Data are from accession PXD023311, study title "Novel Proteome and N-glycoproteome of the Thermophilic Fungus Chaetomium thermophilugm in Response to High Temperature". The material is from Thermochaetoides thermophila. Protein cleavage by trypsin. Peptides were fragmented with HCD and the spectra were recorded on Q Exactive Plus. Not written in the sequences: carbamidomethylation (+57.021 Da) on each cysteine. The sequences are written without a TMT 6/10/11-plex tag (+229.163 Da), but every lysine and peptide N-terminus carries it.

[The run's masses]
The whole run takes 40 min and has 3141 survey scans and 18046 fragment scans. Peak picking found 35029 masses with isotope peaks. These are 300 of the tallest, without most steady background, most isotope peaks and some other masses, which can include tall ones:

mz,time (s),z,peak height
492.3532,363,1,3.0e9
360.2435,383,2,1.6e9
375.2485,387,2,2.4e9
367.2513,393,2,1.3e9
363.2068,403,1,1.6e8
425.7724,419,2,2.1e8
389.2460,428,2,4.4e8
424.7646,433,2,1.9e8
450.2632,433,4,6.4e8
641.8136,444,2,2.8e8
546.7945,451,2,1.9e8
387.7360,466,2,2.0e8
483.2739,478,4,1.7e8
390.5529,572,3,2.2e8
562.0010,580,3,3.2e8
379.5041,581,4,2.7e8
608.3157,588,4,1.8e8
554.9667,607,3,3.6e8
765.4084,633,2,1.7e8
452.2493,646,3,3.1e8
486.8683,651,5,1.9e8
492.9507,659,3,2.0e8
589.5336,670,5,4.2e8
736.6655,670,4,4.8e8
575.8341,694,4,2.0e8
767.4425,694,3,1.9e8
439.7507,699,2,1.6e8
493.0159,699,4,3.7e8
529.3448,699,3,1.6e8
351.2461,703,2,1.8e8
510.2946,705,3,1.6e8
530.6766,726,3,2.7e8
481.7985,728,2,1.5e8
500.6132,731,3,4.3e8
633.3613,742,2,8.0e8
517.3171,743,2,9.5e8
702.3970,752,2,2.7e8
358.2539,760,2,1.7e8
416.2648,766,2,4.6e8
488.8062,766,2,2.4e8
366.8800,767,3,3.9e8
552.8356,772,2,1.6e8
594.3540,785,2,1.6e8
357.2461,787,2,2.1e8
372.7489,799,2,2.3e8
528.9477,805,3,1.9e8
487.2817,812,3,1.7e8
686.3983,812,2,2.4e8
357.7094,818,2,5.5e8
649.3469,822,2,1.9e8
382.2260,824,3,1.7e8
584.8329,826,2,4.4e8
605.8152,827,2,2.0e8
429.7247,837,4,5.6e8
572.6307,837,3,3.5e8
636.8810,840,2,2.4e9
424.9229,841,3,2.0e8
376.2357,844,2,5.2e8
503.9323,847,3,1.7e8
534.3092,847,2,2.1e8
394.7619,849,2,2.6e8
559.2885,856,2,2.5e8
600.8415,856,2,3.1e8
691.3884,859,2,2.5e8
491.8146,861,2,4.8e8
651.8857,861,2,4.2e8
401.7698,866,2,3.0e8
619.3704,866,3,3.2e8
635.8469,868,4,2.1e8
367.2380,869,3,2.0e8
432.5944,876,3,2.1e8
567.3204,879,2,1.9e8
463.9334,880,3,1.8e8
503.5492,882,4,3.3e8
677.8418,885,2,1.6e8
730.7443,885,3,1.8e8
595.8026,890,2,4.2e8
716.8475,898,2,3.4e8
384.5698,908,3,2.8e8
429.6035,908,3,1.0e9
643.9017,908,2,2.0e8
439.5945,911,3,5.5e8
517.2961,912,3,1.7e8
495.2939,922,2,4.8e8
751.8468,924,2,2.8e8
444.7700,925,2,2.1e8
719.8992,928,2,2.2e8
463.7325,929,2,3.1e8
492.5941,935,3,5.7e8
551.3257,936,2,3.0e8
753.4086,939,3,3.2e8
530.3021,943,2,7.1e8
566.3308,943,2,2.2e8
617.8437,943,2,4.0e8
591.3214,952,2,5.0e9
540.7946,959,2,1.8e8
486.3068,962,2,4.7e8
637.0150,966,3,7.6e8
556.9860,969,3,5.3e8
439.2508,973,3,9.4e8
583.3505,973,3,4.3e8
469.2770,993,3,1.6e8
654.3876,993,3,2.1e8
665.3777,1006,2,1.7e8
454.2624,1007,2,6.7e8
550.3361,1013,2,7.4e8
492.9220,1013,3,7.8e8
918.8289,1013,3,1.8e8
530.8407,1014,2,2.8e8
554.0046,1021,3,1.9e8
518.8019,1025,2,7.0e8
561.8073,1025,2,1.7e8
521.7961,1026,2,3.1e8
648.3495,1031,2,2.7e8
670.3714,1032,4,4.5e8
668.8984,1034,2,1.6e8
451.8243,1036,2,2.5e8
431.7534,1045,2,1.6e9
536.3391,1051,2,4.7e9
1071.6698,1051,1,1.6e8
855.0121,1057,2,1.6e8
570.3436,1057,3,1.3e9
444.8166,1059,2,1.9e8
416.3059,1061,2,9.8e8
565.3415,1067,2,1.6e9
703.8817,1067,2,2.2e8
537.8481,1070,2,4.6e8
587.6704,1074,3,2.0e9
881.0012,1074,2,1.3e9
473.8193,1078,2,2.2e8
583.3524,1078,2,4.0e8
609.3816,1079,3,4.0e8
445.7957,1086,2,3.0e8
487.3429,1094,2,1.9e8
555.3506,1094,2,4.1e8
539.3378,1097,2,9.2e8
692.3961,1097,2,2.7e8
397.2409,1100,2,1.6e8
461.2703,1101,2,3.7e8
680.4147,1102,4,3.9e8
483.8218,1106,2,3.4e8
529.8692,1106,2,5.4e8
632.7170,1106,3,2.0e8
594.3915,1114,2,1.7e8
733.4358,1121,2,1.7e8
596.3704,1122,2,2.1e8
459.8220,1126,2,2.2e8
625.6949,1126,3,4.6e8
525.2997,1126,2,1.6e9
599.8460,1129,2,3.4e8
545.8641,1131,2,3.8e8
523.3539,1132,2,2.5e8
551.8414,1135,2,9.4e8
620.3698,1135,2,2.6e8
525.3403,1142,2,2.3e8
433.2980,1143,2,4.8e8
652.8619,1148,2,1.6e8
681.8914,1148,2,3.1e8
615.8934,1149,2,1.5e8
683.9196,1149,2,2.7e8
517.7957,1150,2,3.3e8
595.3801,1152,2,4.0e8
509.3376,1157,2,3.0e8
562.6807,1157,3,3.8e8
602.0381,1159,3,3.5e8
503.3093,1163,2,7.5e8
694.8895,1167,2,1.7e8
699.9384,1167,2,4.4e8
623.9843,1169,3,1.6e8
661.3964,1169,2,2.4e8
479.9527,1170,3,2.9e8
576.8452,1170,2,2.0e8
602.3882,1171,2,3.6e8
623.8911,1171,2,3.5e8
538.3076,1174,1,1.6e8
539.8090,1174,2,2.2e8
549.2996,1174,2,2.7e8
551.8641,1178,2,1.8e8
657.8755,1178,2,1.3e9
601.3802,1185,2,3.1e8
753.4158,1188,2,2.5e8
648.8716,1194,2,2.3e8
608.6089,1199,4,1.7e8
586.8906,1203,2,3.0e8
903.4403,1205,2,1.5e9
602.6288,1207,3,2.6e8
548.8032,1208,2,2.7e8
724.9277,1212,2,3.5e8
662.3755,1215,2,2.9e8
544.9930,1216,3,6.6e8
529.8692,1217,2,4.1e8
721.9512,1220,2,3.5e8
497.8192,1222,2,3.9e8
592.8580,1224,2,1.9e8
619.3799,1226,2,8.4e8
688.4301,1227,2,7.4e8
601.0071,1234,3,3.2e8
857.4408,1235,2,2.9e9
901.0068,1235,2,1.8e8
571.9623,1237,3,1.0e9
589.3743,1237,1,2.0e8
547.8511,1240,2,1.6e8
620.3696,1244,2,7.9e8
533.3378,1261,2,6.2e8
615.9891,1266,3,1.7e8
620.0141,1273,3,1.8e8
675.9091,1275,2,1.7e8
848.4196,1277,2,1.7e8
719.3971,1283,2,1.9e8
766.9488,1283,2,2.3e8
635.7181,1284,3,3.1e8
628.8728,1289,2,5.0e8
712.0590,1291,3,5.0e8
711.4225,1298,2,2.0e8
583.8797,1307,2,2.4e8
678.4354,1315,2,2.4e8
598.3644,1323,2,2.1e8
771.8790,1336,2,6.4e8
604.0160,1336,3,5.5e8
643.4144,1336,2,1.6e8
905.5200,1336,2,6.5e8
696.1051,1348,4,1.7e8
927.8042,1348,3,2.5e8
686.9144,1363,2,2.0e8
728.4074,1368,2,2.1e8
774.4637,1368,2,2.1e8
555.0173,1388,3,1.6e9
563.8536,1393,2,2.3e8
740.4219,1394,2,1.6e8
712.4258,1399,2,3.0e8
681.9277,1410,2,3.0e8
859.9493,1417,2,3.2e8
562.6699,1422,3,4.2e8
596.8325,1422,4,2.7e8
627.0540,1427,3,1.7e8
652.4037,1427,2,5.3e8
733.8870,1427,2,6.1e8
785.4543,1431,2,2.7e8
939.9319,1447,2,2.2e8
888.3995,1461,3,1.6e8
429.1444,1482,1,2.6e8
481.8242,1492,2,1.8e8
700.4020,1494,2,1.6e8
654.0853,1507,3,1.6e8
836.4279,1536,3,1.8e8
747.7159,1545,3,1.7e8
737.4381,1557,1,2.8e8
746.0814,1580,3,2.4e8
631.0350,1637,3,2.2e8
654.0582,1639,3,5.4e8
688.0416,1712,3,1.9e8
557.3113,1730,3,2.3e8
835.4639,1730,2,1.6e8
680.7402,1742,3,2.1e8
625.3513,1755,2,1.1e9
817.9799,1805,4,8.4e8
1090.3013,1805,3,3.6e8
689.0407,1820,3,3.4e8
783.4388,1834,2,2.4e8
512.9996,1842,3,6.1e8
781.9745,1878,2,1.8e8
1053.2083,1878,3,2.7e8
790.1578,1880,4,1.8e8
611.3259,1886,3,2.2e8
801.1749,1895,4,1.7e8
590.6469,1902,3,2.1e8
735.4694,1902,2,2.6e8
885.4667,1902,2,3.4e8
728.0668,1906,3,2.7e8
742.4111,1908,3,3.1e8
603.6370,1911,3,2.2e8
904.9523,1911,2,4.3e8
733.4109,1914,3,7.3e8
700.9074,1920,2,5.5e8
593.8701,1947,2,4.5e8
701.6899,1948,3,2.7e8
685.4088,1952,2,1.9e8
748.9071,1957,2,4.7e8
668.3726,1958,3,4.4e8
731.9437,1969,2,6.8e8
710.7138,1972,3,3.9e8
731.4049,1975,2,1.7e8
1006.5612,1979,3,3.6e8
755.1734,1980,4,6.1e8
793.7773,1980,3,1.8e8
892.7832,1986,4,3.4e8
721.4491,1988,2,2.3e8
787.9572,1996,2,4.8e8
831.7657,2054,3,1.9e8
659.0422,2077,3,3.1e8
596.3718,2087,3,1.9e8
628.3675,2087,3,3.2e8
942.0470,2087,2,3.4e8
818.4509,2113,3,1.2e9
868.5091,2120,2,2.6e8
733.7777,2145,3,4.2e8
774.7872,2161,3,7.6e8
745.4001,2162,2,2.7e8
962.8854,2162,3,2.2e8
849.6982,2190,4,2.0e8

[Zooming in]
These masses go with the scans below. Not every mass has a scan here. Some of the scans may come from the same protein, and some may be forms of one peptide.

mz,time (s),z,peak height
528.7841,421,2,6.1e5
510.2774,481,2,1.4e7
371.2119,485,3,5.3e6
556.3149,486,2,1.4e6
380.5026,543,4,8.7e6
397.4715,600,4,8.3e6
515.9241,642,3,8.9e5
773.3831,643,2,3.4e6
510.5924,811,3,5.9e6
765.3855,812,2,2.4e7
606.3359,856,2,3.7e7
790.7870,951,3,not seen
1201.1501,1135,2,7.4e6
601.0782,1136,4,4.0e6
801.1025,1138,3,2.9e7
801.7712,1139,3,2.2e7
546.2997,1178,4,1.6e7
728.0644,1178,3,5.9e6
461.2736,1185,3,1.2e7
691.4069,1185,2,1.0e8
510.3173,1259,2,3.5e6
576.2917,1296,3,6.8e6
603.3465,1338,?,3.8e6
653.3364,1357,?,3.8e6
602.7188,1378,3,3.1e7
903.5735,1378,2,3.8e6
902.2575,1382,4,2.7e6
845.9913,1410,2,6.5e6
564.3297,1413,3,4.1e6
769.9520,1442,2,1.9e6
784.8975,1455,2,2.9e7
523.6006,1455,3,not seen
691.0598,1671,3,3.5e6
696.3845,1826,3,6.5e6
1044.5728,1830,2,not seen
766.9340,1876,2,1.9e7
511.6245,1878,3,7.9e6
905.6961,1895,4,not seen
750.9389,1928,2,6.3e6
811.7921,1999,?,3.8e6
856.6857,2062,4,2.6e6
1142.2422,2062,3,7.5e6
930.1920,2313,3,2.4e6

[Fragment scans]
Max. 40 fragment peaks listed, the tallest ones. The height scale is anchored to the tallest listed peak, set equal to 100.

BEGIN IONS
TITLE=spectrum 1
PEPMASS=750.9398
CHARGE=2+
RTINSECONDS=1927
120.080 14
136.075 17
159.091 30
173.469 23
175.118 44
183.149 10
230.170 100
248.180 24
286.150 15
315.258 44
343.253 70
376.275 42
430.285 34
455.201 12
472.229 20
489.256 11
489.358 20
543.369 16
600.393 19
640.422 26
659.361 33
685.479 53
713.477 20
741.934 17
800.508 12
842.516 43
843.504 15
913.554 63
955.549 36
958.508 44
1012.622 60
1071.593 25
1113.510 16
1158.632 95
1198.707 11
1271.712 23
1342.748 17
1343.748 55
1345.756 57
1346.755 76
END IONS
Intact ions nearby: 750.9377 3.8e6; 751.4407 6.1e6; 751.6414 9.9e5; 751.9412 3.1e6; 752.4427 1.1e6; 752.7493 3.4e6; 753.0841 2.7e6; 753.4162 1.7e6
Peak identities:
230.17 → cleaved tag
1158.63 → y10
343.25 → b1
913.55 → b7
1012.62 → b8
685.48 → a5
958.51 → y8
175.12 → y1
315.26 → a1
842.52 → b6
430.29 → b2
659.36 → y5
159.09 → W immonium
1071.59 → y9
713.48 → b5
472.23 → y3-NH3
600.39 → b4
741.93 → precursor-H2O++
543.37 → b3
286.15 → y2-NH3
489.26 → y3
1198.71 → b9
First choice: LSLGLEAVWQR
Certainty: very strong, 99%
Source protein: Translocase of outer membrane 40 kDa subunit (CTHT_0028620, G0S7S2, Chaetomium thermophilum)

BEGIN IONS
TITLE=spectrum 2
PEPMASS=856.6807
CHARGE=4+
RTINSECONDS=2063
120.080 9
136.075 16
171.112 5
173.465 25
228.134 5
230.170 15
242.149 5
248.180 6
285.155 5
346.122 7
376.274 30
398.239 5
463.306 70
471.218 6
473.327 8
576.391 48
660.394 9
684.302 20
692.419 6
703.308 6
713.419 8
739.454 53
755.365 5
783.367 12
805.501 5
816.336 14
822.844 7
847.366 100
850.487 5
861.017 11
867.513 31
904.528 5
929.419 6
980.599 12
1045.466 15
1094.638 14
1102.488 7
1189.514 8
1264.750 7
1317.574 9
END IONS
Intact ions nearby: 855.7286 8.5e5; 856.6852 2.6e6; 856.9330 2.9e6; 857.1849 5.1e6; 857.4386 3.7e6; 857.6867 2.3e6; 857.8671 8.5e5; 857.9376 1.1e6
Peak identities:
847.37 → b4
463.31 → y2
739.45 → y4
576.39 → y3
867.51 → y5
376.27 → y1
684.30 → b3
136.08 → Y immonium
230.17 → cleaved tag
1045.47 → b6
1094.64 → y7
783.37 → b4-CH4SO
980.60 → y6
120.08 → F immonium
1317.57 → b9
1189.51 → b8
346.12 → internal-SEE
1264.75 → y9
1102.49 → b7
471.22 → internal-PTGSQ
850.49 → y5-NH3
228.13 → internal-LN
285.16 → internal-GLN
242.15 → internal-LQ
398.24 → internal-GLNL
171.11 → internal-GL
First choice: M[Oxidation]CFYPTGSQSEELIEAAGLNLQYISK
Certainty: very strong, 99%
Source protein: Ribose-5-phosphate isomerase (CTHT_0031680, G0S4N8, Chaetomium thermophilum)

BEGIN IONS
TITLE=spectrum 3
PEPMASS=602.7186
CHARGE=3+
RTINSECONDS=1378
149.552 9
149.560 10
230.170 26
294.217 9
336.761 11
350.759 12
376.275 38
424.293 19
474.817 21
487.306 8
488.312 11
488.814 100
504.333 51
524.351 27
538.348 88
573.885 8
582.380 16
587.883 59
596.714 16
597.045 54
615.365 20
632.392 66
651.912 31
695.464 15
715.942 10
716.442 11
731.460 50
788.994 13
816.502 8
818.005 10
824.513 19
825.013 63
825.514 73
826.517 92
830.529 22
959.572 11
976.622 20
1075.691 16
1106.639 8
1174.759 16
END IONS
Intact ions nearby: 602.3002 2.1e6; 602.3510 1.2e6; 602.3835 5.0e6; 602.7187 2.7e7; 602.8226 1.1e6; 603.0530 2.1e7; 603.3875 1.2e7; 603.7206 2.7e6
Peak identities:
488.81 → b4++
538.35 → b5++
632.39 → y3
587.88 → b6++
597.05 → precursor-NH3+++
504.33 → y2
731.46 → y4
376.28 → y1
651.91 → b7++
230.17 → cleaved tag
830.53 → y5
615.37 → y3-NH3
976.62 → b4
424.29 → b3++
1174.76 → b6
1075.69 → b5
596.71 → precursor-H2O+++
350.76 → b2++
959.57 → y6
716.44 → b8++ iso1
715.94 → b8++
294.22 → b1++
487.31 → y2-NH3
1106.64 → y7
First choice: KLFEVVQQK
Certainty: very strong, 99%
Source protein: Large ribosomal subunit protein mL50 (CTHT_0044990, G0S991, Chaetomium thermophilum)

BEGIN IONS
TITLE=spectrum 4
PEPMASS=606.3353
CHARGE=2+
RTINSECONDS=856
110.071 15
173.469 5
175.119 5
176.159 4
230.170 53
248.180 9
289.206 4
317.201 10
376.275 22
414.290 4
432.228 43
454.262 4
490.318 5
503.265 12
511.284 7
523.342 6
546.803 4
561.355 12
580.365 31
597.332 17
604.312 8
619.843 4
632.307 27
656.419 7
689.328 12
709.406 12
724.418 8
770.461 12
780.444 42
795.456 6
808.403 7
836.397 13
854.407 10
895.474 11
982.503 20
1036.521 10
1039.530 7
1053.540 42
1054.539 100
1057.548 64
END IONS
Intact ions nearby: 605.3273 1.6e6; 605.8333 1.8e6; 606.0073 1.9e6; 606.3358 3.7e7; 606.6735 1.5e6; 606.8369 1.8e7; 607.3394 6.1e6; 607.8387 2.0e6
Peak identities:
230.17 → cleaved tag
432.23 → b2
780.44 → y5
580.37 → y3
632.31 → b4
376.28 → y1
597.33 → precursor-H2O++
836.40 → b6
709.41 → y4
503.27 → b3
689.33 → b5
895.47 → y6
317.20 → b1
604.31 → a4
808.40 → a6
523.34 → y2
289.21 → a1
First choice: SDAEGFK
Certainty: very strong, 99%
Source protein: Dehydrogenase FUB6 (CTHT_0049510, G0SBA4, Chaetomium thermophilum)

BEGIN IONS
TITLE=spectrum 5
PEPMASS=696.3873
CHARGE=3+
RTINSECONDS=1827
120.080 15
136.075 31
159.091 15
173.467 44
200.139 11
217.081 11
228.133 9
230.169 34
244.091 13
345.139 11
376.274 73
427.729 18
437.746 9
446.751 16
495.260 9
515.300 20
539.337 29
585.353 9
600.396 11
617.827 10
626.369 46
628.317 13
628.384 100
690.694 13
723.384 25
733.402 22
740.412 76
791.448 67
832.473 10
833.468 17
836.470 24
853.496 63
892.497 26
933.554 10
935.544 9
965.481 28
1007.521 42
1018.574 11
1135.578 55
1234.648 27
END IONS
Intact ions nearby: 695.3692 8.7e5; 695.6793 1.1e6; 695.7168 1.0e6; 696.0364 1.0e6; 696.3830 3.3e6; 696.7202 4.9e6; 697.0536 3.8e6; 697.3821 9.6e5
Peak identities:
628.38 → b4
740.41 → y4
376.27 → y1
791.45 → b5
853.50 → y5
1135.58 → b8
626.37 → y3
1007.52 → b7
230.17 → cleaved tag
136.08 → Y immonium
539.34 → y2
1234.65 → b9
892.50 → b6
723.38 → y4-NH3
836.47 → y5-NH3
515.30 → b3
244.09 → internal-DQ
217.08 → internal-TD
200.14 → internal-QV-CO
345.14 → internal-TDQ
228.13 → internal-QV
935.54 → y6-NH3
First choice: DLGIYTDQVLNSYK
Certainty: very strong, 99%
Source protein: Myosin-1 (CTHT_0058670, G0SCX1, Chaetomium thermophilum)

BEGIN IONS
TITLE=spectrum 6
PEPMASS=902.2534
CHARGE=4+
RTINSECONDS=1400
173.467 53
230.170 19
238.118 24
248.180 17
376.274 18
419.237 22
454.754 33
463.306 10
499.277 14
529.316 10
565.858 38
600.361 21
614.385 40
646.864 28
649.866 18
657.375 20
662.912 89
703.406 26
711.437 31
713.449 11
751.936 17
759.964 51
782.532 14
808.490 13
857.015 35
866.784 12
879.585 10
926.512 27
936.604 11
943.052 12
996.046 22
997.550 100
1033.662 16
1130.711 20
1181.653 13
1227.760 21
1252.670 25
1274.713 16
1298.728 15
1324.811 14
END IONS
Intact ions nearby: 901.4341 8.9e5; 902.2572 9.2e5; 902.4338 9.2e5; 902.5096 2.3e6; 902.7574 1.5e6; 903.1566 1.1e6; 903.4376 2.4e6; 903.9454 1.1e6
Peak identities: none
First choice: no reliable match

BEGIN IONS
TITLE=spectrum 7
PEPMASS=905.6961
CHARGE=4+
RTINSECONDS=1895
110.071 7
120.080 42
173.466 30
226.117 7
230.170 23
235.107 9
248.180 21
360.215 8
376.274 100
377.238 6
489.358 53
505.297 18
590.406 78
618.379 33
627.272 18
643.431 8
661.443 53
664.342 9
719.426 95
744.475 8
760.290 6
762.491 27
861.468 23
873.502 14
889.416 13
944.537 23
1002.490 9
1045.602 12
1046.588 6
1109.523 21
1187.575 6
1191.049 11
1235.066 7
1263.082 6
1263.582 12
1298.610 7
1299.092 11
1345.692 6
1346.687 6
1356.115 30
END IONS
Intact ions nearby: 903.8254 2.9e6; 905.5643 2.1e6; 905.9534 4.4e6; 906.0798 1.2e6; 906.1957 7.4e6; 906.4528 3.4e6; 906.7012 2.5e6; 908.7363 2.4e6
Peak identities:
376.27 → y1
719.43 → b4
590.41 → y3
489.36 → y2
661.44 → y4
120.08 → F immonium
618.38 → b3
1356.12 → b23++
762.49 → y5
944.54 → b7
230.17 → cleaved tag
1109.52 → b18++
505.30 → b2
873.50 → b6
1263.58 → b21++ iso1
1191.05 → b19++
744.48 → y5-H2O
643.43 → y4-H2O
110.07 → H immonium
1298.61 → b22++
226.12 → internal-PGA
1263.08 → b21++
1346.69 → b11 iso1
377.24 → b1
1345.69 → b11
First choice: FQITPGATGQDMAQFEHEYSGADFTATIK
Certainty: very strong, 99%
Source protein: Translocase of outer membrane 40 kDa subunit (CTHT_0028620, G0S7S2, Chaetomium thermophilum)

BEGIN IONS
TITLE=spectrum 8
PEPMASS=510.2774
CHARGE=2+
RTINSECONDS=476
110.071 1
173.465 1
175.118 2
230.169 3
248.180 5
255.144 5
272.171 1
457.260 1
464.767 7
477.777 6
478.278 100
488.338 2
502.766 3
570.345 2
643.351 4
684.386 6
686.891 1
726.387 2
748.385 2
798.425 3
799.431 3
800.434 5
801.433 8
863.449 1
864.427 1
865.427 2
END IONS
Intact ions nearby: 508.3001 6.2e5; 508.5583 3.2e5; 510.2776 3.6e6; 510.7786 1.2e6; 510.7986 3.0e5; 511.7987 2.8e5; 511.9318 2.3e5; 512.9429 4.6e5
Peak identities:
478.28 → precursor-CH4SO++
684.39 → b5-CH4SO
255.14 → y2-NH3
643.35 → y6
230.17 → cleaved tag
748.39 → b5
570.35 → b4-CH4SO
175.12 → y1
457.26 → b3-CH4SO
272.17 → y2
First choice: M[Oxidation]GSINPR
Certainty: strong, 90%
Source protein: Ribose-5-phosphate isomerase (CTHT_0031680, G0S4N8, Chaetomium thermophilum)

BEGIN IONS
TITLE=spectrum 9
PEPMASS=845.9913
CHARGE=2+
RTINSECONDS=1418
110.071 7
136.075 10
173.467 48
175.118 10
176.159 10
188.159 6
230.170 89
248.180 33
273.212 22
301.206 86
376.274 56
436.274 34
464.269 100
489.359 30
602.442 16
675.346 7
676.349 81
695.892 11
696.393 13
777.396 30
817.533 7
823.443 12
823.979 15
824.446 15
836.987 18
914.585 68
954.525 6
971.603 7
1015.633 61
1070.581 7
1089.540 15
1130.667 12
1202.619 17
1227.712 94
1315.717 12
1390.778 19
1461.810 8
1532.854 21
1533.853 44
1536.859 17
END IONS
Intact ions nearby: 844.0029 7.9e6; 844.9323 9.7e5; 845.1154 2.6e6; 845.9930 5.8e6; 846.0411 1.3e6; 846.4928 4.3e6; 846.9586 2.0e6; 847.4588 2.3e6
Peak identities:
464.27 → b2
1227.71 → y9
230.17 → cleaved tag
301.21 → b1
676.35 → b4
914.59 → y6
1015.63 → y7
376.27 → y1
436.27 → a2
777.40 → b5
489.36 → y2
273.21 → a1
1390.78 → y10
836.99 → precursor-H2O++
1202.62 → b9
602.44 → y3
1089.54 → b8
696.39 → y10++ iso1
1315.72 → b10
1130.67 → y8
695.89 → y10++
136.08 → Y immonium
817.53 → y5
First choice: AYPDTPSQLLK
Certainty: very strong, 99%
Source protein: Large ribosomal subunit protein mL50 (CTHT_0044990, G0S991, Chaetomium thermophilum)

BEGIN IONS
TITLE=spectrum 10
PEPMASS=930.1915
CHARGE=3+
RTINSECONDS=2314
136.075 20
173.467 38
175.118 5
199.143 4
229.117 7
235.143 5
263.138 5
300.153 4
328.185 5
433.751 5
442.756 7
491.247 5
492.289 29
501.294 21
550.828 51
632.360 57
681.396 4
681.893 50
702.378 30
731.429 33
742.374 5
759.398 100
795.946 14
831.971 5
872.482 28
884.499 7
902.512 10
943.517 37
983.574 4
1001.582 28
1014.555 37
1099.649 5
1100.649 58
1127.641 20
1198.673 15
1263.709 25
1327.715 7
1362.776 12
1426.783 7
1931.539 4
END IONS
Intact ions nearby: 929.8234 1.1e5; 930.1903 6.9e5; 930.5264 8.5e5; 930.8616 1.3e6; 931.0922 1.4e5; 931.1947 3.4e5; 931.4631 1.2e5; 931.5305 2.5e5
Peak identities:
759.40 → y7
1100.65 → b10
1014.56 → y10
943.52 → y9
702.38 → y6
872.48 → y8
1001.58 → b9
1263.71 → b11
136.08 → Y immonium
1127.64 → y11
1198.67 → y12
1362.78 → b12
902.51 → b8
884.50 → b8-H2O
1327.72 → y13
1426.78 → y14
229.12 → internal-VE
263.14 → internal-VY
491.25 → internal-YVVE
328.19 → internal-VVE
235.14 → internal-VY-CO
175.12 → y1
742.37 → y7-NH3
199.14 → internal-VV
983.57 → b9-H2O
300.15 → internal-VEA
First choice: IGIGSGSTVVYVVEAIAALGPEITSR
Certainty: very strong, 99%
Source protein: Ribose-5-phosphate isomerase (CTHT_0031680, G0S4N8, Chaetomium thermophilum)

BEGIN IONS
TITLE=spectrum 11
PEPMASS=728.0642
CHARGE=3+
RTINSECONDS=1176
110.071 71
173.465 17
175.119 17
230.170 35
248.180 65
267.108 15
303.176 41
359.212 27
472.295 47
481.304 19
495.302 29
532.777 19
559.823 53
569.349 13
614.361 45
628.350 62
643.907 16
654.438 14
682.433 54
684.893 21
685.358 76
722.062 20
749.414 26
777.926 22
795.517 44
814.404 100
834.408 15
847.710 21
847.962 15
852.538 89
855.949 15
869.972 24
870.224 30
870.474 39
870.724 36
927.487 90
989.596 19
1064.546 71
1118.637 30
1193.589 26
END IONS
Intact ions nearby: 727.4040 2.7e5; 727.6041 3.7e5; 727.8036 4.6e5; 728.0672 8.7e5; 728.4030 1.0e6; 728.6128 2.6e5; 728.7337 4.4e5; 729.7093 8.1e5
Peak identities:
814.40 → y7
927.49 → y8
852.54 → b6
685.36 → y6
1064.55 → y9
110.07 → H immonium
682.43 → b4
559.82 → b8++
472.30 → b2
795.52 → b5
303.18 → y2
230.17 → cleaved tag
1118.64 → b8
495.30 → b7++
359.21 → b1
749.41 → b11++
1193.59 → y10
777.93 → b12++
684.89 → b10++
722.06 → precursor-H2O+++
532.78 → y9++
989.60 → b7
175.12 → y1
855.95 → y15++
267.11 → internal-HE
654.44 → a4
569.35 → b3
First choice: ELPIIGHEHLEGPVEQR
Certainty: very strong, 99%
Source protein: Large ribosomal subunit protein mL50 (CTHT_0044990, G0S991, Chaetomium thermophilum)

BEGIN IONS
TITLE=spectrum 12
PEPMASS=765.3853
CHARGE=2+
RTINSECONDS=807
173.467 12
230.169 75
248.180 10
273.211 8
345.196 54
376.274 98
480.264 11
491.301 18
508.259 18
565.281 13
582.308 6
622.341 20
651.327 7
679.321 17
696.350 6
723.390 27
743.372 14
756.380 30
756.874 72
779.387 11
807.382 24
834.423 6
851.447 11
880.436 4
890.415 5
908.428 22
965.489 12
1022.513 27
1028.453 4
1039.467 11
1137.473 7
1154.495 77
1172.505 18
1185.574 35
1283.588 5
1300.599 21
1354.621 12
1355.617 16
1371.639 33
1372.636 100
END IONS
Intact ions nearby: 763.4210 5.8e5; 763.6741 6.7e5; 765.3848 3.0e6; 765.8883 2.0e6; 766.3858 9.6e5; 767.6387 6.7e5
Peak identities:
376.27 → y1
1154.50 → b8
230.17 → cleaved tag
756.87 → precursor-NH3++
345.20 → b1
1185.57 → y8
756.38 → precursor-H2O++
1022.51 → y7
723.39 → y4
807.38 → b5
908.43 → b6
622.34 → y3
491.30 → y2
508.26 → b2
679.32 → b4
565.28 → b3
965.49 → y6
1039.47 → b7
851.45 → y5
480.26 → a2
779.39 → a5
1137.47 → b8-NH3
651.33 → a4
834.42 → y5-NH3
890.42 → b6-H2O
880.44 → a6
First choice: DYGNQTMDK
Certainty: very strong, 99%
Source protein: Chorismate synthase (CTHT_0015480, G0S202, Chaetomium thermophilum)

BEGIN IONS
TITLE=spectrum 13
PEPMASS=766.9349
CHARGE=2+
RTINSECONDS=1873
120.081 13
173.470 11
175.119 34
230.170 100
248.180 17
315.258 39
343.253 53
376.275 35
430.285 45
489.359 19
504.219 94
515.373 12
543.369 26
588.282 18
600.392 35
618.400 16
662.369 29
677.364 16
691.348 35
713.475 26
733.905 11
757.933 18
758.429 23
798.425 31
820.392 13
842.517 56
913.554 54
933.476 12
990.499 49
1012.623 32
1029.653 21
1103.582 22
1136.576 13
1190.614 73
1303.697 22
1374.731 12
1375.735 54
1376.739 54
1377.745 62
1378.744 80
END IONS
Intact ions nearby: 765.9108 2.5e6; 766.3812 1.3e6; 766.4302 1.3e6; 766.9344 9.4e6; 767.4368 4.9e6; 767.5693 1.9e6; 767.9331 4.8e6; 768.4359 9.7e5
Against scan 1, this peptide measures about 31.99 Da heavier. The peaks in common include scan 1's b2, b3, b4, b5, b6, b7, b8 and y1. Shifted by that mass: scan 1's y5 to 691.35, y8 to 990.50, y9 to 1103.58, y10 to 1190.61.
Peak identities:
230.17 → cleaved tag
504.22 → y3-NH3
1190.61 → y10
842.52 → b6
913.55 → b7
343.25 → b1
990.50 → y8
430.29 → b2
315.26 → a1
600.39 → b4
691.35 → y5
175.12 → y1
1012.62 → b8
713.48 → b5
543.37 → b3
758.43 → precursor-H2O++ iso1
1103.58 → y9
757.93 → precursor-H2O++
820.39 → y6
933.48 → y7
515.37 → a3
First choice: LSLGLEAVW[Dioxidation]QR
Certainty: strong, 85%
Other candidates: something else (very weak, 15%)
Source protein: Translocase of outer membrane 40 kDa subunit (CTHT_0028620, G0S7S2, Chaetomium thermophilum)

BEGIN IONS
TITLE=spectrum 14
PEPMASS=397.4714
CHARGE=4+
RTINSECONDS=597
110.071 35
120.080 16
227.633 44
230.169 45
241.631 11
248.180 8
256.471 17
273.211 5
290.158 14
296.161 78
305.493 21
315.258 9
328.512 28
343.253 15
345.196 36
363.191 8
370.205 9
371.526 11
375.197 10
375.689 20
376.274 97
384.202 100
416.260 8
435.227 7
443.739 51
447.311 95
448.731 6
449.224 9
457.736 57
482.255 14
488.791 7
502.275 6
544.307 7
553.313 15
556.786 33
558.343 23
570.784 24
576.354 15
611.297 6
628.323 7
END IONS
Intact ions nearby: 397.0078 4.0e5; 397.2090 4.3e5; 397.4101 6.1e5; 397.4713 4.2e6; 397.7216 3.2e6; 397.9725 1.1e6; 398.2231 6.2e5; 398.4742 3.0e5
Peak identities:
384.20 → b4++
376.27 → y1
447.31 → y2
457.74 → b5++
230.17 → cleaved tag
345.20 → b1
110.07 → H immonium
570.78 → b7++
558.34 → y3-H2O
305.49 → b5+++
375.69 → b4-NH3++
256.47 → b4+++
120.08 → F immonium
576.35 → y3
553.31 → y7++
482.26 → b2
241.63 → b2++
375.20 → b4-H2O++
449.22 → b5-NH3++
544.31 → y7-H2O++
488.79 → y6++
448.73 → b5-H2O++
611.30 → b3
First choice: DHERFPEAK
Certainty: very strong, 99%
Source protein: Small COPII coat GTPase SAR1 (CTHT_0024190, G0S5B2, Chaetomium thermophilum)

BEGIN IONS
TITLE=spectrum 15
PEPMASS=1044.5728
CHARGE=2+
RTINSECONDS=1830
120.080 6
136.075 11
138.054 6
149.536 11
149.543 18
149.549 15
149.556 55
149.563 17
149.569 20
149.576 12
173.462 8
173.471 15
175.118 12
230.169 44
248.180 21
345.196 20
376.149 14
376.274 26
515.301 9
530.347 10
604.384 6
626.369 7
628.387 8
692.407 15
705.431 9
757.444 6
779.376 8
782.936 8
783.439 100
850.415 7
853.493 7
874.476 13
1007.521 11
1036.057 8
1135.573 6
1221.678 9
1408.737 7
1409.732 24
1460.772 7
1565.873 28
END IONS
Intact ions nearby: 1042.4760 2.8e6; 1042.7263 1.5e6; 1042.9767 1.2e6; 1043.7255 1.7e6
Peak identities:
230.17 → cleaved tag
376.27 → y1
345.20 → b1
874.48 → b6-H2O
136.08 → Y immonium
1007.52 → b7
515.30 → b3
628.39 → b4
853.49 → y5
626.37 → y3
1135.57 → b8
First choice: DLGIYTDQVLNSYK as its M+1 isotope
Certainty: very strong, 99%
Source protein: Myosin-1 (CTHT_0058670, G0SCX1, Chaetomium thermophilum)

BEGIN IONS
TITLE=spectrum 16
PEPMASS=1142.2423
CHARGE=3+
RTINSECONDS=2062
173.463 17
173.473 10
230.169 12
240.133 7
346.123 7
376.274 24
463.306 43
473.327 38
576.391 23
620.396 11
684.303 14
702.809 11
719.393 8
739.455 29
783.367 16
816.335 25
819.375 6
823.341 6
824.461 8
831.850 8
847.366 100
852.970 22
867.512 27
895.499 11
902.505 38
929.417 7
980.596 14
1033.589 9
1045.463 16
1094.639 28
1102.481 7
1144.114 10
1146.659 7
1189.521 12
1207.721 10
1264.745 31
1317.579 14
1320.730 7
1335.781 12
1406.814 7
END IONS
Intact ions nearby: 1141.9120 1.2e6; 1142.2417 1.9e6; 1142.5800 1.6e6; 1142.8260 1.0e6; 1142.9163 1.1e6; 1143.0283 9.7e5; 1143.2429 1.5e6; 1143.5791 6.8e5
Peak identities:
847.37 → b4
463.31 → y2
1264.75 → y9
739.46 → y4
1094.64 → y7
867.51 → y5
376.27 → y1
576.39 → y3
1045.46 → b6
783.37 → b4-CH4SO
980.60 → y6
1317.58 → b9
684.30 → b3
1335.78 → y10
1189.52 → b8
230.17 → cleaved tag
1207.72 → y8
346.12 → internal-SEE
1406.81 → y11
1102.48 → b7
819.38 → a4
First choice: M[Oxidation]CFYPTGSQSEELIEAAGLNLQYISK as its M+1 isotope
Certainty: very strong, 99%
Source protein: Ribose-5-phosphate isomerase (CTHT_0031680, G0S4N8, Chaetomium thermophilum)

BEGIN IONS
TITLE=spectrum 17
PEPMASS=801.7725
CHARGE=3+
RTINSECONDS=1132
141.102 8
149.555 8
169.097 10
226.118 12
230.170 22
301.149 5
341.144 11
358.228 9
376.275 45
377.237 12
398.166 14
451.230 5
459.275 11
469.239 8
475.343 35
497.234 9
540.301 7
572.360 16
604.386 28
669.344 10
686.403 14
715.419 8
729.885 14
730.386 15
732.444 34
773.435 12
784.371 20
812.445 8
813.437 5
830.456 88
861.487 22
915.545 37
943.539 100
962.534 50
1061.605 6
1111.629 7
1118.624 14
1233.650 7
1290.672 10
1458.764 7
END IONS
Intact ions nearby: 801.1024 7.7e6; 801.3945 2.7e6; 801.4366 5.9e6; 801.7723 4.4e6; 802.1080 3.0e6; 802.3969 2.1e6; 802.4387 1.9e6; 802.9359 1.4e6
Peak identities:
943.54 → b7
830.46 → b6
962.53 → y6
376.28 → y1
915.55 → a7
475.34 → y2
732.44 → y4
604.39 → y3
230.17 → cleaved tag
861.49 → y5
572.36 → b3
730.39 → y12++ iso1
398.17 → internal-PAGN[Deamidated]G
729.89 → y12++
686.40 → b4
1118.62 → y8
226.12 → internal-PAG
773.44 → b5
459.28 → b2
341.14 → internal-PAGN[Deamidated]
169.10 → internal-PA
1290.67 → y10
497.23 → internal-PAGN[Deamidated]GV
358.23 → b1
141.10 → internal-PA-CO
715.42 → y4-NH3
812.45 → b6-H2O
1458.76 → y12
1233.65 → y9
1111.63 → b9
1061.61 → y7
813.44 → b6-NH3
First choice: QTINSGLPAGN[Deamidated]GVTEQEVK as its M+2 isotope
Certainty: strong, 90%
Source protein: Chorismate synthase (CTHT_0015480, G0S202, Chaetomium thermophilum)

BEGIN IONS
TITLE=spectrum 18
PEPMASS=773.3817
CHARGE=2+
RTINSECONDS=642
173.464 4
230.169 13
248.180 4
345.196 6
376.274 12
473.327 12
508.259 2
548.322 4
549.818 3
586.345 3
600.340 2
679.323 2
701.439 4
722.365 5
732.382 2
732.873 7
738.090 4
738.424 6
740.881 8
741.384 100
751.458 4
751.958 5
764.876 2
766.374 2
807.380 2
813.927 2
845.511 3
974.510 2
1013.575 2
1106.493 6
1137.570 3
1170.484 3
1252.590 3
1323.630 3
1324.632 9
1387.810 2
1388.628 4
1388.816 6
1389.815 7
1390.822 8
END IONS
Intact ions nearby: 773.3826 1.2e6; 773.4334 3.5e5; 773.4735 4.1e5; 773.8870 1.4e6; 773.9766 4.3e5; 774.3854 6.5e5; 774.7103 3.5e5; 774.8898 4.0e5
Compared with scan 12, this peptide measures about 15.99 Da heavier. Recurring here: scan 12's b1, b2, b4, b5 and y1. Moved by the same mass: scan 12's b8 to 1170.48.
Peak identities:
741.38 → precursor-CH4SO++
230.17 → cleaved tag
376.27 → y1
1106.49 → b8-CH4SO
345.20 → b1
1137.57 → y8-CH4SO
1170.48 → b8
974.51 → y7-CH4SO
508.26 → b2
807.38 → b5
679.32 → b4
First choice: DYGNQTM[Oxidation]DK
Certainty: strong, 90%
Source protein: Chorismate synthase (CTHT_0015480, G0S202, Chaetomium thermophilum)

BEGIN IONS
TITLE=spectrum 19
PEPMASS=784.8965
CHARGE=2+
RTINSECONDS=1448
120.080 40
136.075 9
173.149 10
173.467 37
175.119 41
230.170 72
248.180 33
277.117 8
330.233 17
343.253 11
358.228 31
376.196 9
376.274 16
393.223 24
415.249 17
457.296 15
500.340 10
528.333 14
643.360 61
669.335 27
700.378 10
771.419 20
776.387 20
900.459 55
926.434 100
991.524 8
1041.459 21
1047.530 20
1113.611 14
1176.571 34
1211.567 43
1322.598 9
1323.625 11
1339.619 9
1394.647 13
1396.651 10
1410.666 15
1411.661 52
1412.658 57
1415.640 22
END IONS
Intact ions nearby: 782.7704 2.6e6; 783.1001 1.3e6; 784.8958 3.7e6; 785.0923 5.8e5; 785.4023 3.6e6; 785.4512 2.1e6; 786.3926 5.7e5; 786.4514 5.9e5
Peak identities:
926.43 → y8
230.17 → cleaved tag
643.36 → b4
900.46 → b7
1211.57 → y11
175.12 → y1
120.08 → F immonium
1176.57 → b9
358.23 → b1
669.34 → y5
393.22 → y3
1041.46 → y9
771.42 → b6
1047.53 → b8
776.39 → precursor-NH3++
415.25 → b2
330.23 → a1
528.33 → b3
700.38 → b5
500.34 → a3
376.20 → y3-NH3
277.12 → internal-EF
First choice: QGIDGAEFEFAR
Certainty: very strong, 99%
Source protein: Putative ER to golgi transport protein (CTHT_0017030, G0S2F3, Chaetomium thermophilum)

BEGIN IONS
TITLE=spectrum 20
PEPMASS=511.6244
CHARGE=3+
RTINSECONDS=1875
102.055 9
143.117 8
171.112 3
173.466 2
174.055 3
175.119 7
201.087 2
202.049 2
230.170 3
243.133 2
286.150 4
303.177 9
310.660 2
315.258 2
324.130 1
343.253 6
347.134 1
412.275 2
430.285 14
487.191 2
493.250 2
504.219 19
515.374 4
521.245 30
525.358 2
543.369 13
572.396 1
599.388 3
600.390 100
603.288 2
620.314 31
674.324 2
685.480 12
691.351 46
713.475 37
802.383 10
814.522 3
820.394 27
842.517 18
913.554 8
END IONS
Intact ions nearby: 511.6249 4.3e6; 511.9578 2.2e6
The same neutral mass as scan 13, at another charge and at about the same time. Shared peaks include that scan's b3, b4, b5, b6, b7, y1, y5 and y6.
Peak identities:
600.39 → b4
691.35 → y5
713.48 → b5
620.31 → y4
521.25 → y3
820.39 → y6
504.22 → y3-NH3
842.52 → b6
430.29 → b2
543.37 → b3
685.48 → a5
802.38 → y6-H2O
102.06 → E immonium
303.18 → y2
913.55 → b7
143.12 → internal-LG-CO
175.12 → y1
343.25 → b1
515.37 → a3
286.15 → y2-NH3
171.11 → internal-LG
230.17 → cleaved tag
814.52 → a6
315.26 → a1
243.13 → internal-LE
412.28 → b2-H2O
525.36 → b3-H2O
310.66 → y4++
674.32 → y5-NH3
603.29 → y4-NH3
201.09 → internal-EA
572.40 → a4
347.13 → internal-W[Dioxidation]Q
First choice: LSLGLEAVW[Dioxidation]QR
Certainty: strong, 90%
Source protein: Translocase of outer membrane 40 kDa subunit (CTHT_0028620, G0S7S2, Chaetomium thermophilum)

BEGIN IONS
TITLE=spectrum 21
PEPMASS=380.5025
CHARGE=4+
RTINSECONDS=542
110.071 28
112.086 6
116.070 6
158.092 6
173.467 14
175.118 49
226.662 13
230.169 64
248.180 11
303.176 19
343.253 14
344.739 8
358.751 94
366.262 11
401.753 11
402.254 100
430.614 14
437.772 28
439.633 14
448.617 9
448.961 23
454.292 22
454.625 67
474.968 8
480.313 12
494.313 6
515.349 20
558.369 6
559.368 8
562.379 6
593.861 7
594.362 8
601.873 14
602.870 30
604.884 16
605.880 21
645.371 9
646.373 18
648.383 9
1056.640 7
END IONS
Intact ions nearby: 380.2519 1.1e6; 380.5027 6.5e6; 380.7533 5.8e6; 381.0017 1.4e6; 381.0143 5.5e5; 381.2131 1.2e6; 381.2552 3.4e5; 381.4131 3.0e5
Peak identities:
402.25 → b3++
358.75 → y4++
230.17 → cleaved tag
175.12 → y1
437.77 → b4++
448.96 → b6+++
515.35 → y2-NH3
344.74 → b2++
494.31 → b5++
158.09 → y1-NH3
112.09 → R-NH3 immonium
First choice: TKDALKR
Certainty: moderate, 80%
Other candidates: something else (very weak, 20%)
Source protein: Dehydrogenase FUB6 (CTHT_0049510, G0SBA4, Chaetomium thermophilum), if the peptide is right

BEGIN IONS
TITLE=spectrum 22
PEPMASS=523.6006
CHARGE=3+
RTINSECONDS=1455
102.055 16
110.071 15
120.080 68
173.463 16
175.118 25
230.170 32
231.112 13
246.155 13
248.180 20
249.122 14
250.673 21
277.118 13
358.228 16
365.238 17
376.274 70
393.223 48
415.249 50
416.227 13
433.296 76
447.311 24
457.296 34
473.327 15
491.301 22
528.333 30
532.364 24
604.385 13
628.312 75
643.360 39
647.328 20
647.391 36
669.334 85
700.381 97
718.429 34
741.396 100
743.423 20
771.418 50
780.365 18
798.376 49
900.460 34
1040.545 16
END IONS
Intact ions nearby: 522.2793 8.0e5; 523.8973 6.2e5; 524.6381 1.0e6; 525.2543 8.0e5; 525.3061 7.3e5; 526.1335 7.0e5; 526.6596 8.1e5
Same neutral mass as scan 19, in a different charge state and at about the same time. The peaks in common include scan 19's b3, b4, b5, b6, b7, y1, y3 and y5.
Peak identities:
700.38 → b5
669.33 → y5
120.08 → F immonium
771.42 → b6
415.25 → b2
798.38 → y6
393.22 → y3
643.36 → b4
900.46 → b7
230.17 → cleaved tag
528.33 → b3
175.12 → y1
743.42 → a6
780.37 → y6-H2O
102.06 → E immonium
358.23 → b1
249.12 → internal-EF-CO
277.12 → internal-EF
246.16 → y2
First choice: QGIDGAEFEFAR
Certainty: very strong, 99%
Source protein: Putative ER to golgi transport protein (CTHT_0017030, G0S2F3, Chaetomium thermophilum)

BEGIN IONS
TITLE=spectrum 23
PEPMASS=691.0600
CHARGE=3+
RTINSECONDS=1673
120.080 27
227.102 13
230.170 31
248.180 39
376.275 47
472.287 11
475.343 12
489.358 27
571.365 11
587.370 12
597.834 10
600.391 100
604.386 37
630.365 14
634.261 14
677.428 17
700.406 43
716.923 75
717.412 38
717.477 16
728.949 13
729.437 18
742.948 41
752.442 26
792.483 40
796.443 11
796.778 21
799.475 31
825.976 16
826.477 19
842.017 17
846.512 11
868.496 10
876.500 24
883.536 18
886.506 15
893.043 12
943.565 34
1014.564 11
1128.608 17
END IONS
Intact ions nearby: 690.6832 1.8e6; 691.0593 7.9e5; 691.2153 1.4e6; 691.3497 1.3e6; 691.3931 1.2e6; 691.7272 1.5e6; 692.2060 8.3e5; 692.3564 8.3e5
Peak identities:
376.28 → y1
700.41 → b4
604.39 → y3
943.57 → y6
799.48 → b5
230.17 → cleaved tag
489.36 → y2
1128.61 → b8
886.51 → b6
472.29 → y6++
846.51 → y5
1014.56 → b7
571.37 → b3
868.50 → b6-H2O
First choice: VLEEVSQNPELDIK
Certainty: very strong, 99%
Source protein: Glutamate synthase [NADH] (CTHT_0008270, G0S005, Chaetomium thermophilum)

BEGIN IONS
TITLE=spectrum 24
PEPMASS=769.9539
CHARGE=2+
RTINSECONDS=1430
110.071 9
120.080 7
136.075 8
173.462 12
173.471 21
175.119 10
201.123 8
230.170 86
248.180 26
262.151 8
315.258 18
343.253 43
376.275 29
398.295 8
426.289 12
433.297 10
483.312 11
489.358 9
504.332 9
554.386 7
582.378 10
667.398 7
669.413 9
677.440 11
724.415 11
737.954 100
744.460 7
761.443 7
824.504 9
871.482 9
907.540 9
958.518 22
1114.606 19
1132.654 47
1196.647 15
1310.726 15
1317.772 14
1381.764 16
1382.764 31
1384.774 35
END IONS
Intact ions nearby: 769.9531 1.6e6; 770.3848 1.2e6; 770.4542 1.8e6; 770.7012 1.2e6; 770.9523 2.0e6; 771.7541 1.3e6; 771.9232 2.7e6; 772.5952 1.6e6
Peak identities:
737.95 → precursor-CH4SO++
230.17 → cleaved tag
1132.65 → y8-CH4SO
343.25 → b1
376.28 → y1
315.26 → a1
1196.65 → y8
677.44 → y4
824.50 → y5
489.36 → y2
907.54 → y6-CH4SO
761.44 → precursor-NH3++
120.08 → F immonium
First choice: LPQM[Oxidation]FSTIK
Certainty: very strong, 99%
Source protein: Putative ER to golgi transport protein (CTHT_0017030, G0S2F3, Chaetomium thermophilum)

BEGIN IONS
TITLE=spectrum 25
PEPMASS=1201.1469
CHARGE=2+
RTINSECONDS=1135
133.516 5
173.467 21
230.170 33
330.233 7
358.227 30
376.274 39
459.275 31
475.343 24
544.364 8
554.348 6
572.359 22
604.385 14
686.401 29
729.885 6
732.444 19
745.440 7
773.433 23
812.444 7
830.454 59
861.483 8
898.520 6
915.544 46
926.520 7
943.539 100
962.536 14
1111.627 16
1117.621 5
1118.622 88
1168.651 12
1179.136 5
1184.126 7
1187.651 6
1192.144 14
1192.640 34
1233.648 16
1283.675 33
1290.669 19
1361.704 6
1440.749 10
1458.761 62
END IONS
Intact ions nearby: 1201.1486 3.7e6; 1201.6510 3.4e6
Peak identities:
943.54 → b7
1118.62 → y8
1458.76 → y12
830.45 → b6
915.54 → a7
376.27 → y1
1192.64 → precursor-NH3++
230.17 → cleaved tag
1283.68 → b11
459.28 → b2
358.23 → b1
686.40 → b4
475.34 → y2
773.43 → b5
572.36 → b3
732.44 → y4
1290.67 → y10
1233.65 → y9
1111.63 → b9
604.39 → y3
1192.14 → precursor-H2O++
962.54 → y6
1168.65 → b10
1440.75 → y12-H2O
861.48 → y5
544.36 → a3
745.44 → a5
812.44 → b6-H2O
926.52 → b7-NH3
330.23 → a1
1361.70 → y11
729.89 → y12++
554.35 → b3-H2O
First choice: QTINSGLPAGN[Deamidated]GVTEQEVK
Certainty: very strong, 99%
Source protein: Chorismate synthase (CTHT_0015480, G0S202, Chaetomium thermophilum)

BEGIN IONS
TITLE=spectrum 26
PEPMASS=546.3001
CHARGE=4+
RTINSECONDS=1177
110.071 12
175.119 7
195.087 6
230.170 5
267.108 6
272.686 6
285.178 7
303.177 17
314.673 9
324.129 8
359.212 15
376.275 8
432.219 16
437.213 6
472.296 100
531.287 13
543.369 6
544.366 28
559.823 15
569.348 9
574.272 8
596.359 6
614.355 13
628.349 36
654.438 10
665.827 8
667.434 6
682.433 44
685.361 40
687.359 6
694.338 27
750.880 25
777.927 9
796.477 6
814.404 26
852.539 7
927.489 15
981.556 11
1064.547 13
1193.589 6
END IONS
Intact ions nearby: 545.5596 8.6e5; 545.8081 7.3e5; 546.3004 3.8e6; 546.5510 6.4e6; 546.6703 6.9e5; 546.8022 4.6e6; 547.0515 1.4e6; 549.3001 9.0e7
The same neutral mass as scan 11, at another charge and at about the same time. Shared peaks include scan 11's b12++, y1, y2, y6, y7, y8, y9 and y10.
Peak identities:
472.30 → b2
682.43 → b4
685.36 → y6
694.34 → y12++
814.40 → y7
750.88 → y13++
303.18 → y2
432.22 → y3
359.21 → b1
559.82 → b8++
927.49 → y8
1064.55 → y9
531.29 → y4
110.07 → H immonium
654.44 → a4
777.93 → b12++
569.35 → b3
314.67 → y5++
324.13 → internal-GHE
665.83 → y11++
852.54 → b6
175.12 → y1
195.09 → internal-GH
267.11 → internal-HE
1193.59 → y10
437.21 → internal-IGHE
230.17 → cleaved tag
First choice: ELPIIGHEHLEGPVEQR
Certainty: very strong, 99%
Source protein: Large ribosomal subunit protein mL50 (CTHT_0044990, G0S991, Chaetomium thermophilum)
Apparently also in the isolation window: QPIVEANIPAK/3 at m/z 546.67, with y1 376.28, y3 544.37, b4 667.43, b5 796.48, b7 981.56

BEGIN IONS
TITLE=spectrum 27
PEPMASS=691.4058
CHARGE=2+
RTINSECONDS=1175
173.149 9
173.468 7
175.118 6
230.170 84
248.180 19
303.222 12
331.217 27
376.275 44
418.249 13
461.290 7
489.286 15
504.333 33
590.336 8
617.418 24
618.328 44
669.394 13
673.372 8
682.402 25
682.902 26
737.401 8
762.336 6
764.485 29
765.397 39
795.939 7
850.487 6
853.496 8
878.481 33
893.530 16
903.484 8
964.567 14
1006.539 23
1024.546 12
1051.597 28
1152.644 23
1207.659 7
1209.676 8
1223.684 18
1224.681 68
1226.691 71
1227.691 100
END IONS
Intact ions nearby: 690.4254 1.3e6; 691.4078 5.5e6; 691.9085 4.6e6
Peak identities:
230.17 → cleaved tag
376.28 → y1
618.33 → b4
765.40 → b5
504.33 → y2
878.48 → b6
764.49 → y4
1051.60 → y7
331.22 → b1
682.90 → precursor-H2O++ iso1
682.40 → precursor-H2O++
617.42 → y3
1006.54 → b7
893.53 → y5
489.29 → b3
964.57 → y6
418.25 → b2
303.22 → a1
590.34 → a4
737.40 → a5
461.29 → a3
850.49 → a6
First choice: TSAEFLQK
Certainty: strong, 90%

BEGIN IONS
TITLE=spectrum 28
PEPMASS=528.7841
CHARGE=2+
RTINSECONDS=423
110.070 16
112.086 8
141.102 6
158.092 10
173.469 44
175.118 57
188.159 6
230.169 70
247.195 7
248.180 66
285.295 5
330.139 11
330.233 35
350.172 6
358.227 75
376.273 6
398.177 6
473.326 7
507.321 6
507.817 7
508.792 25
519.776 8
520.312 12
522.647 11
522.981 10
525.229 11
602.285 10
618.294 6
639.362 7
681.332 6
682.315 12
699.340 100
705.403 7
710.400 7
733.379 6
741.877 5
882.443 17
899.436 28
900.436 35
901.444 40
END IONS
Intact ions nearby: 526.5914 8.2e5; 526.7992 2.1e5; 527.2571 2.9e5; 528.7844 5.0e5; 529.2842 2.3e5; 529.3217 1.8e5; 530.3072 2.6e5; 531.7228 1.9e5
Peak identities:
699.34 → y7
358.23 → b1
230.17 → cleaved tag
175.12 → y1
330.23 → a1
882.44 → b7
682.32 → y7-NH3
525.23 → internal-PPSAGD
330.14 → y3-NH3
158.09 → y1-NH3
602.29 → y6
519.78 → precursor-H2O++
112.09 → R-NH3 immonium
639.36 → b4
710.40 → b5
350.17 → y7++
681.33 → y7-H2O
First choice: QPPSAGDR
Certainty: moderate, 80%
Other candidates: something else (very weak, 20%)
Source protein: Myosin-1 (CTHT_0058670, G0SCX1, Chaetomium thermophilum), if the peptide is right

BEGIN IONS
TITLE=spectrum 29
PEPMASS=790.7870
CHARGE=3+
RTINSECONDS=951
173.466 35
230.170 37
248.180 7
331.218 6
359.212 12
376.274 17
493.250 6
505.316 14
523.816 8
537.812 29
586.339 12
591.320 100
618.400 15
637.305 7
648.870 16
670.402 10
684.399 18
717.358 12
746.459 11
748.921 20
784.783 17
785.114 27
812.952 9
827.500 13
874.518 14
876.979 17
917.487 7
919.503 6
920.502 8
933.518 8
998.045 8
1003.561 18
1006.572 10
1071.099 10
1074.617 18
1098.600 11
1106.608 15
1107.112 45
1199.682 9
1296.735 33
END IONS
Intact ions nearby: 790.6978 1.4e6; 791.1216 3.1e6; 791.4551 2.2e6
Peak identities:
230.17 → cleaved tag
1296.74 → y9
537.81 → b5++
785.11 → precursor-NH3+++
748.92 → b9++
684.40 → b8++
1074.62 → b5
1003.56 → y6
876.98 → b11++
376.27 → y1
784.78 → precursor-H2O+++
648.87 → y9++
618.40 → y3
505.32 → y2
874.52 → y5
827.50 → y10++
717.36 → b4
586.34 → b6++
359.21 → b1
746.46 → y4
1006.57 → y13++
1199.68 → y8
812.95 → b10++
998.05 → b13++
933.52 → b12++
331.22 → a1
First choice: ETQEKPPVEQQLEK
Certainty: very strong, 99%
Source protein: non-specific serine/threonine protein kinase (CTHT_0044110, G0S907, Chaetomium thermophilum)

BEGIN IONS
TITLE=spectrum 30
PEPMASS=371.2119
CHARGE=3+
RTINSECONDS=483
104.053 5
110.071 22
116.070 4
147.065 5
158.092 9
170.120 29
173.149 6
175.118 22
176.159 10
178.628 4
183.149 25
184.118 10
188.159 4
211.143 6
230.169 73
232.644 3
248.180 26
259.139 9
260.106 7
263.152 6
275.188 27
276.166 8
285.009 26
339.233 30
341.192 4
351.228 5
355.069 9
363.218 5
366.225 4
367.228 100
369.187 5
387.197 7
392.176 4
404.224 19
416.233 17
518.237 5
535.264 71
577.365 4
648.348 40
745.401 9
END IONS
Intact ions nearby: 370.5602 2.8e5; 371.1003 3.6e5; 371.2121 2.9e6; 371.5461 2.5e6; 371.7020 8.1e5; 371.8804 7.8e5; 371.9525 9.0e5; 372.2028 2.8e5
Peak identities:
367.23 → b1
230.17 → cleaved tag
535.26 → y4
648.35 → y5
339.23 → a1
183.15 → internal-PL-CO
110.07 → H immonium
175.12 → y1
404.22 → y3
184.12 → b1++
259.14 → y2-NH3
745.40 → y6
158.09 → y1-NH3
276.17 → y2
387.20 → y3-NH3
260.11 → internal-MQ
211.14 → internal-PL
104.05 → M immonium
518.24 → y4-NH3
577.37 → b3
232.64 → b2++
First choice: HPLMQTR
Certainty: very strong, 99%
Source protein: Large ribosomal subunit protein mL50 (CTHT_0044990, G0S991, Chaetomium thermophilum)

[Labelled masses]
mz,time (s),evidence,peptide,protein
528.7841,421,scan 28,QPPSAGDR (uncertain),"Myosin-1 (G0SCX1), if the peptide is right"
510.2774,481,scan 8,M[Oxidation]GSINPR,Ribose-5-phosphate isomerase (G0S4N8)
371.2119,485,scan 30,HPLMQTR,Large ribosomal subunit protein mL50 (G0S991)
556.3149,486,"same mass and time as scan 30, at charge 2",HPLMQTR,Large ribosomal subunit protein mL50 (G0S991)
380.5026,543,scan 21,TKDALKR (uncertain),"Dehydrogenase FUB6 (G0SBA4), if the peptide is right"
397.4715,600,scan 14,DHERFPEAK,Small COPII coat GTPase SAR1 (G0S5B2)
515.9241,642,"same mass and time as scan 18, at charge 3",DYGNQTM[Oxidation]DK,Chorismate synthase (G0S202)
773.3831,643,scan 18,DYGNQTM[Oxidation]DK,Chorismate synthase (G0S202)
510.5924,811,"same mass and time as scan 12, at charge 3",DYGNQTMDK,Chorismate synthase (G0S202)
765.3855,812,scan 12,DYGNQTMDK,Chorismate synthase (G0S202)
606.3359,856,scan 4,SDAEGFK,Dehydrogenase FUB6 (G0SBA4)
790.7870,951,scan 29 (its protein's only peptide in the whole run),ETQEKPPVEQQLEK,non-specific serine/threonine protein kinase (G0S907) (rests on one peptide)
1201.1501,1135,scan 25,QTINSGLPAGN[Deamidated]GVTEQEVK,Chorismate synthase (G0S202)
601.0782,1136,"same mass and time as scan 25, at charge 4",QTINSGLPAGN[Deamidated]GVTEQEVK,Chorismate synthase (G0S202)
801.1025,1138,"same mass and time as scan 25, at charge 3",QTINSGLPAGN[Deamidated]GVTEQEVK,Chorismate synthase (G0S202)
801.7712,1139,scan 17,QTINSGLPAGN[Deamidated]GVTEQEVK as its M+2 isotope,Chorismate synthase (G0S202)
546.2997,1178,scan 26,ELPIIGHEHLEGPVEQR,Large ribosomal subunit protein mL50 (G0S991)
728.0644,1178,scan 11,ELPIIGHEHLEGPVEQR,Large ribosomal subunit protein mL50 (G0S991)
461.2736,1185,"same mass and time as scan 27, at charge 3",TSAEFLQK,-
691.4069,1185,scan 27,TSAEFLQK,-
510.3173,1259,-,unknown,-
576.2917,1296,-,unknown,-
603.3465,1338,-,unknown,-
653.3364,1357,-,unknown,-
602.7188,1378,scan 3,KLFEVVQQK,Large ribosomal subunit protein mL50 (G0S991)
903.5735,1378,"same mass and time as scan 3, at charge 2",KLFEVVQQK,Large ribosomal subunit protein mL50 (G0S991)
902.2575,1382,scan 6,unknown,-
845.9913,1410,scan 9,AYPDTPSQLLK,Large ribosomal subunit protein mL50 (G0S991)
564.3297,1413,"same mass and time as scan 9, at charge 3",AYPDTPSQLLK,Large ribosomal subunit protein mL50 (G0S991)
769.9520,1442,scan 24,LPQM[Oxidation]FSTIK,Putative ER to golgi transport protein (G0S2F3)
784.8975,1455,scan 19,QGIDGAEFEFAR,Putative ER to golgi transport protein (G0S2F3)
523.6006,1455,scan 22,QGIDGAEFEFAR,Putative ER to golgi transport protein (G0S2F3)
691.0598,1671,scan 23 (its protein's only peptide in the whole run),VLEEVSQNPELDIK,Glutamate synthase [NADH] (G0S005) (rests on one peptide)
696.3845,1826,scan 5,DLGIYTDQVLNSYK,Myosin-1 (G0SCX1)
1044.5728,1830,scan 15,DLGIYTDQVLNSYK as its M+1 isotope,Myosin-1 (G0SCX1)
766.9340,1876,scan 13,LSLGLEAVW[Dioxidation]QR,Translocase of outer membrane 40 kDa subunit (G0S7S2)
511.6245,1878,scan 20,LSLGLEAVW[Dioxidation]QR,Translocase of outer membrane 40 kDa subunit (G0S7S2)
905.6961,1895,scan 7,FQITPGATGQDMAQFEHEYSGADFTATIK,Translocase of outer membrane 40 kDa subunit (G0S7S2)
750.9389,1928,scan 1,LSLGLEAVWQR,Translocase of outer membrane 40 kDa subunit (G0S7S2)
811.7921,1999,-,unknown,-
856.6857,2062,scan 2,M[Oxidation]CFYPTGSQSEELIEAAGLNLQYISK,Ribose-5-phosphate isomerase (G0S4N8)
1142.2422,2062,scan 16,M[Oxidation]CFYPTGSQSEELIEAAGLNLQYISK as its M+1 isotope,Ribose-5-phosphate isomerase (G0S4N8)
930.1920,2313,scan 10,IGIGSGSTVVYVVEAIAALGPEITSR,Ribose-5-phosphate isomerase (G0S4N8)

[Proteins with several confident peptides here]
- Scans 1, 7, 13 and 20: 2 peptides of Translocase of outer membrane 40 kDa subunit (CTHT_0028620, G0S7S2, Chaetomium thermophilum). These scans cover residues 134-162 and 189-199 of its 347 residues.
- Scans 2, 8, 10 and 16: 3 peptides of Ribose-5-phosphate isomerase (CTHT_0031680, G0S4N8, Chaetomium thermophilum). These scans cover residues 42-93 and 177-183 of its 283 residues.
- Scans 3, 9, 11, 26 and 30: 4 peptides of Large ribosomal subunit protein mL50 (CTHT_0044990, G0S991, Chaetomium thermophilum). These scans cover residues 346-354, 393-409, 611-621 and 948-954 of its 1139 residues.
- Scans 12, 17, 18 and 25: 2 peptides of Chorismate synthase (CTHT_0015480, G0S202, Chaetomium thermophilum). These scans cover residues 92-100 and 407-425 of its 427 residues.
- Scans 19, 22 and 24: 2 peptides of Putative ER to golgi transport protein (CTHT_0017030, G0S2F3, Chaetomium thermophilum). These scans cover residues 461-469 and 925-936 of its 992 residues.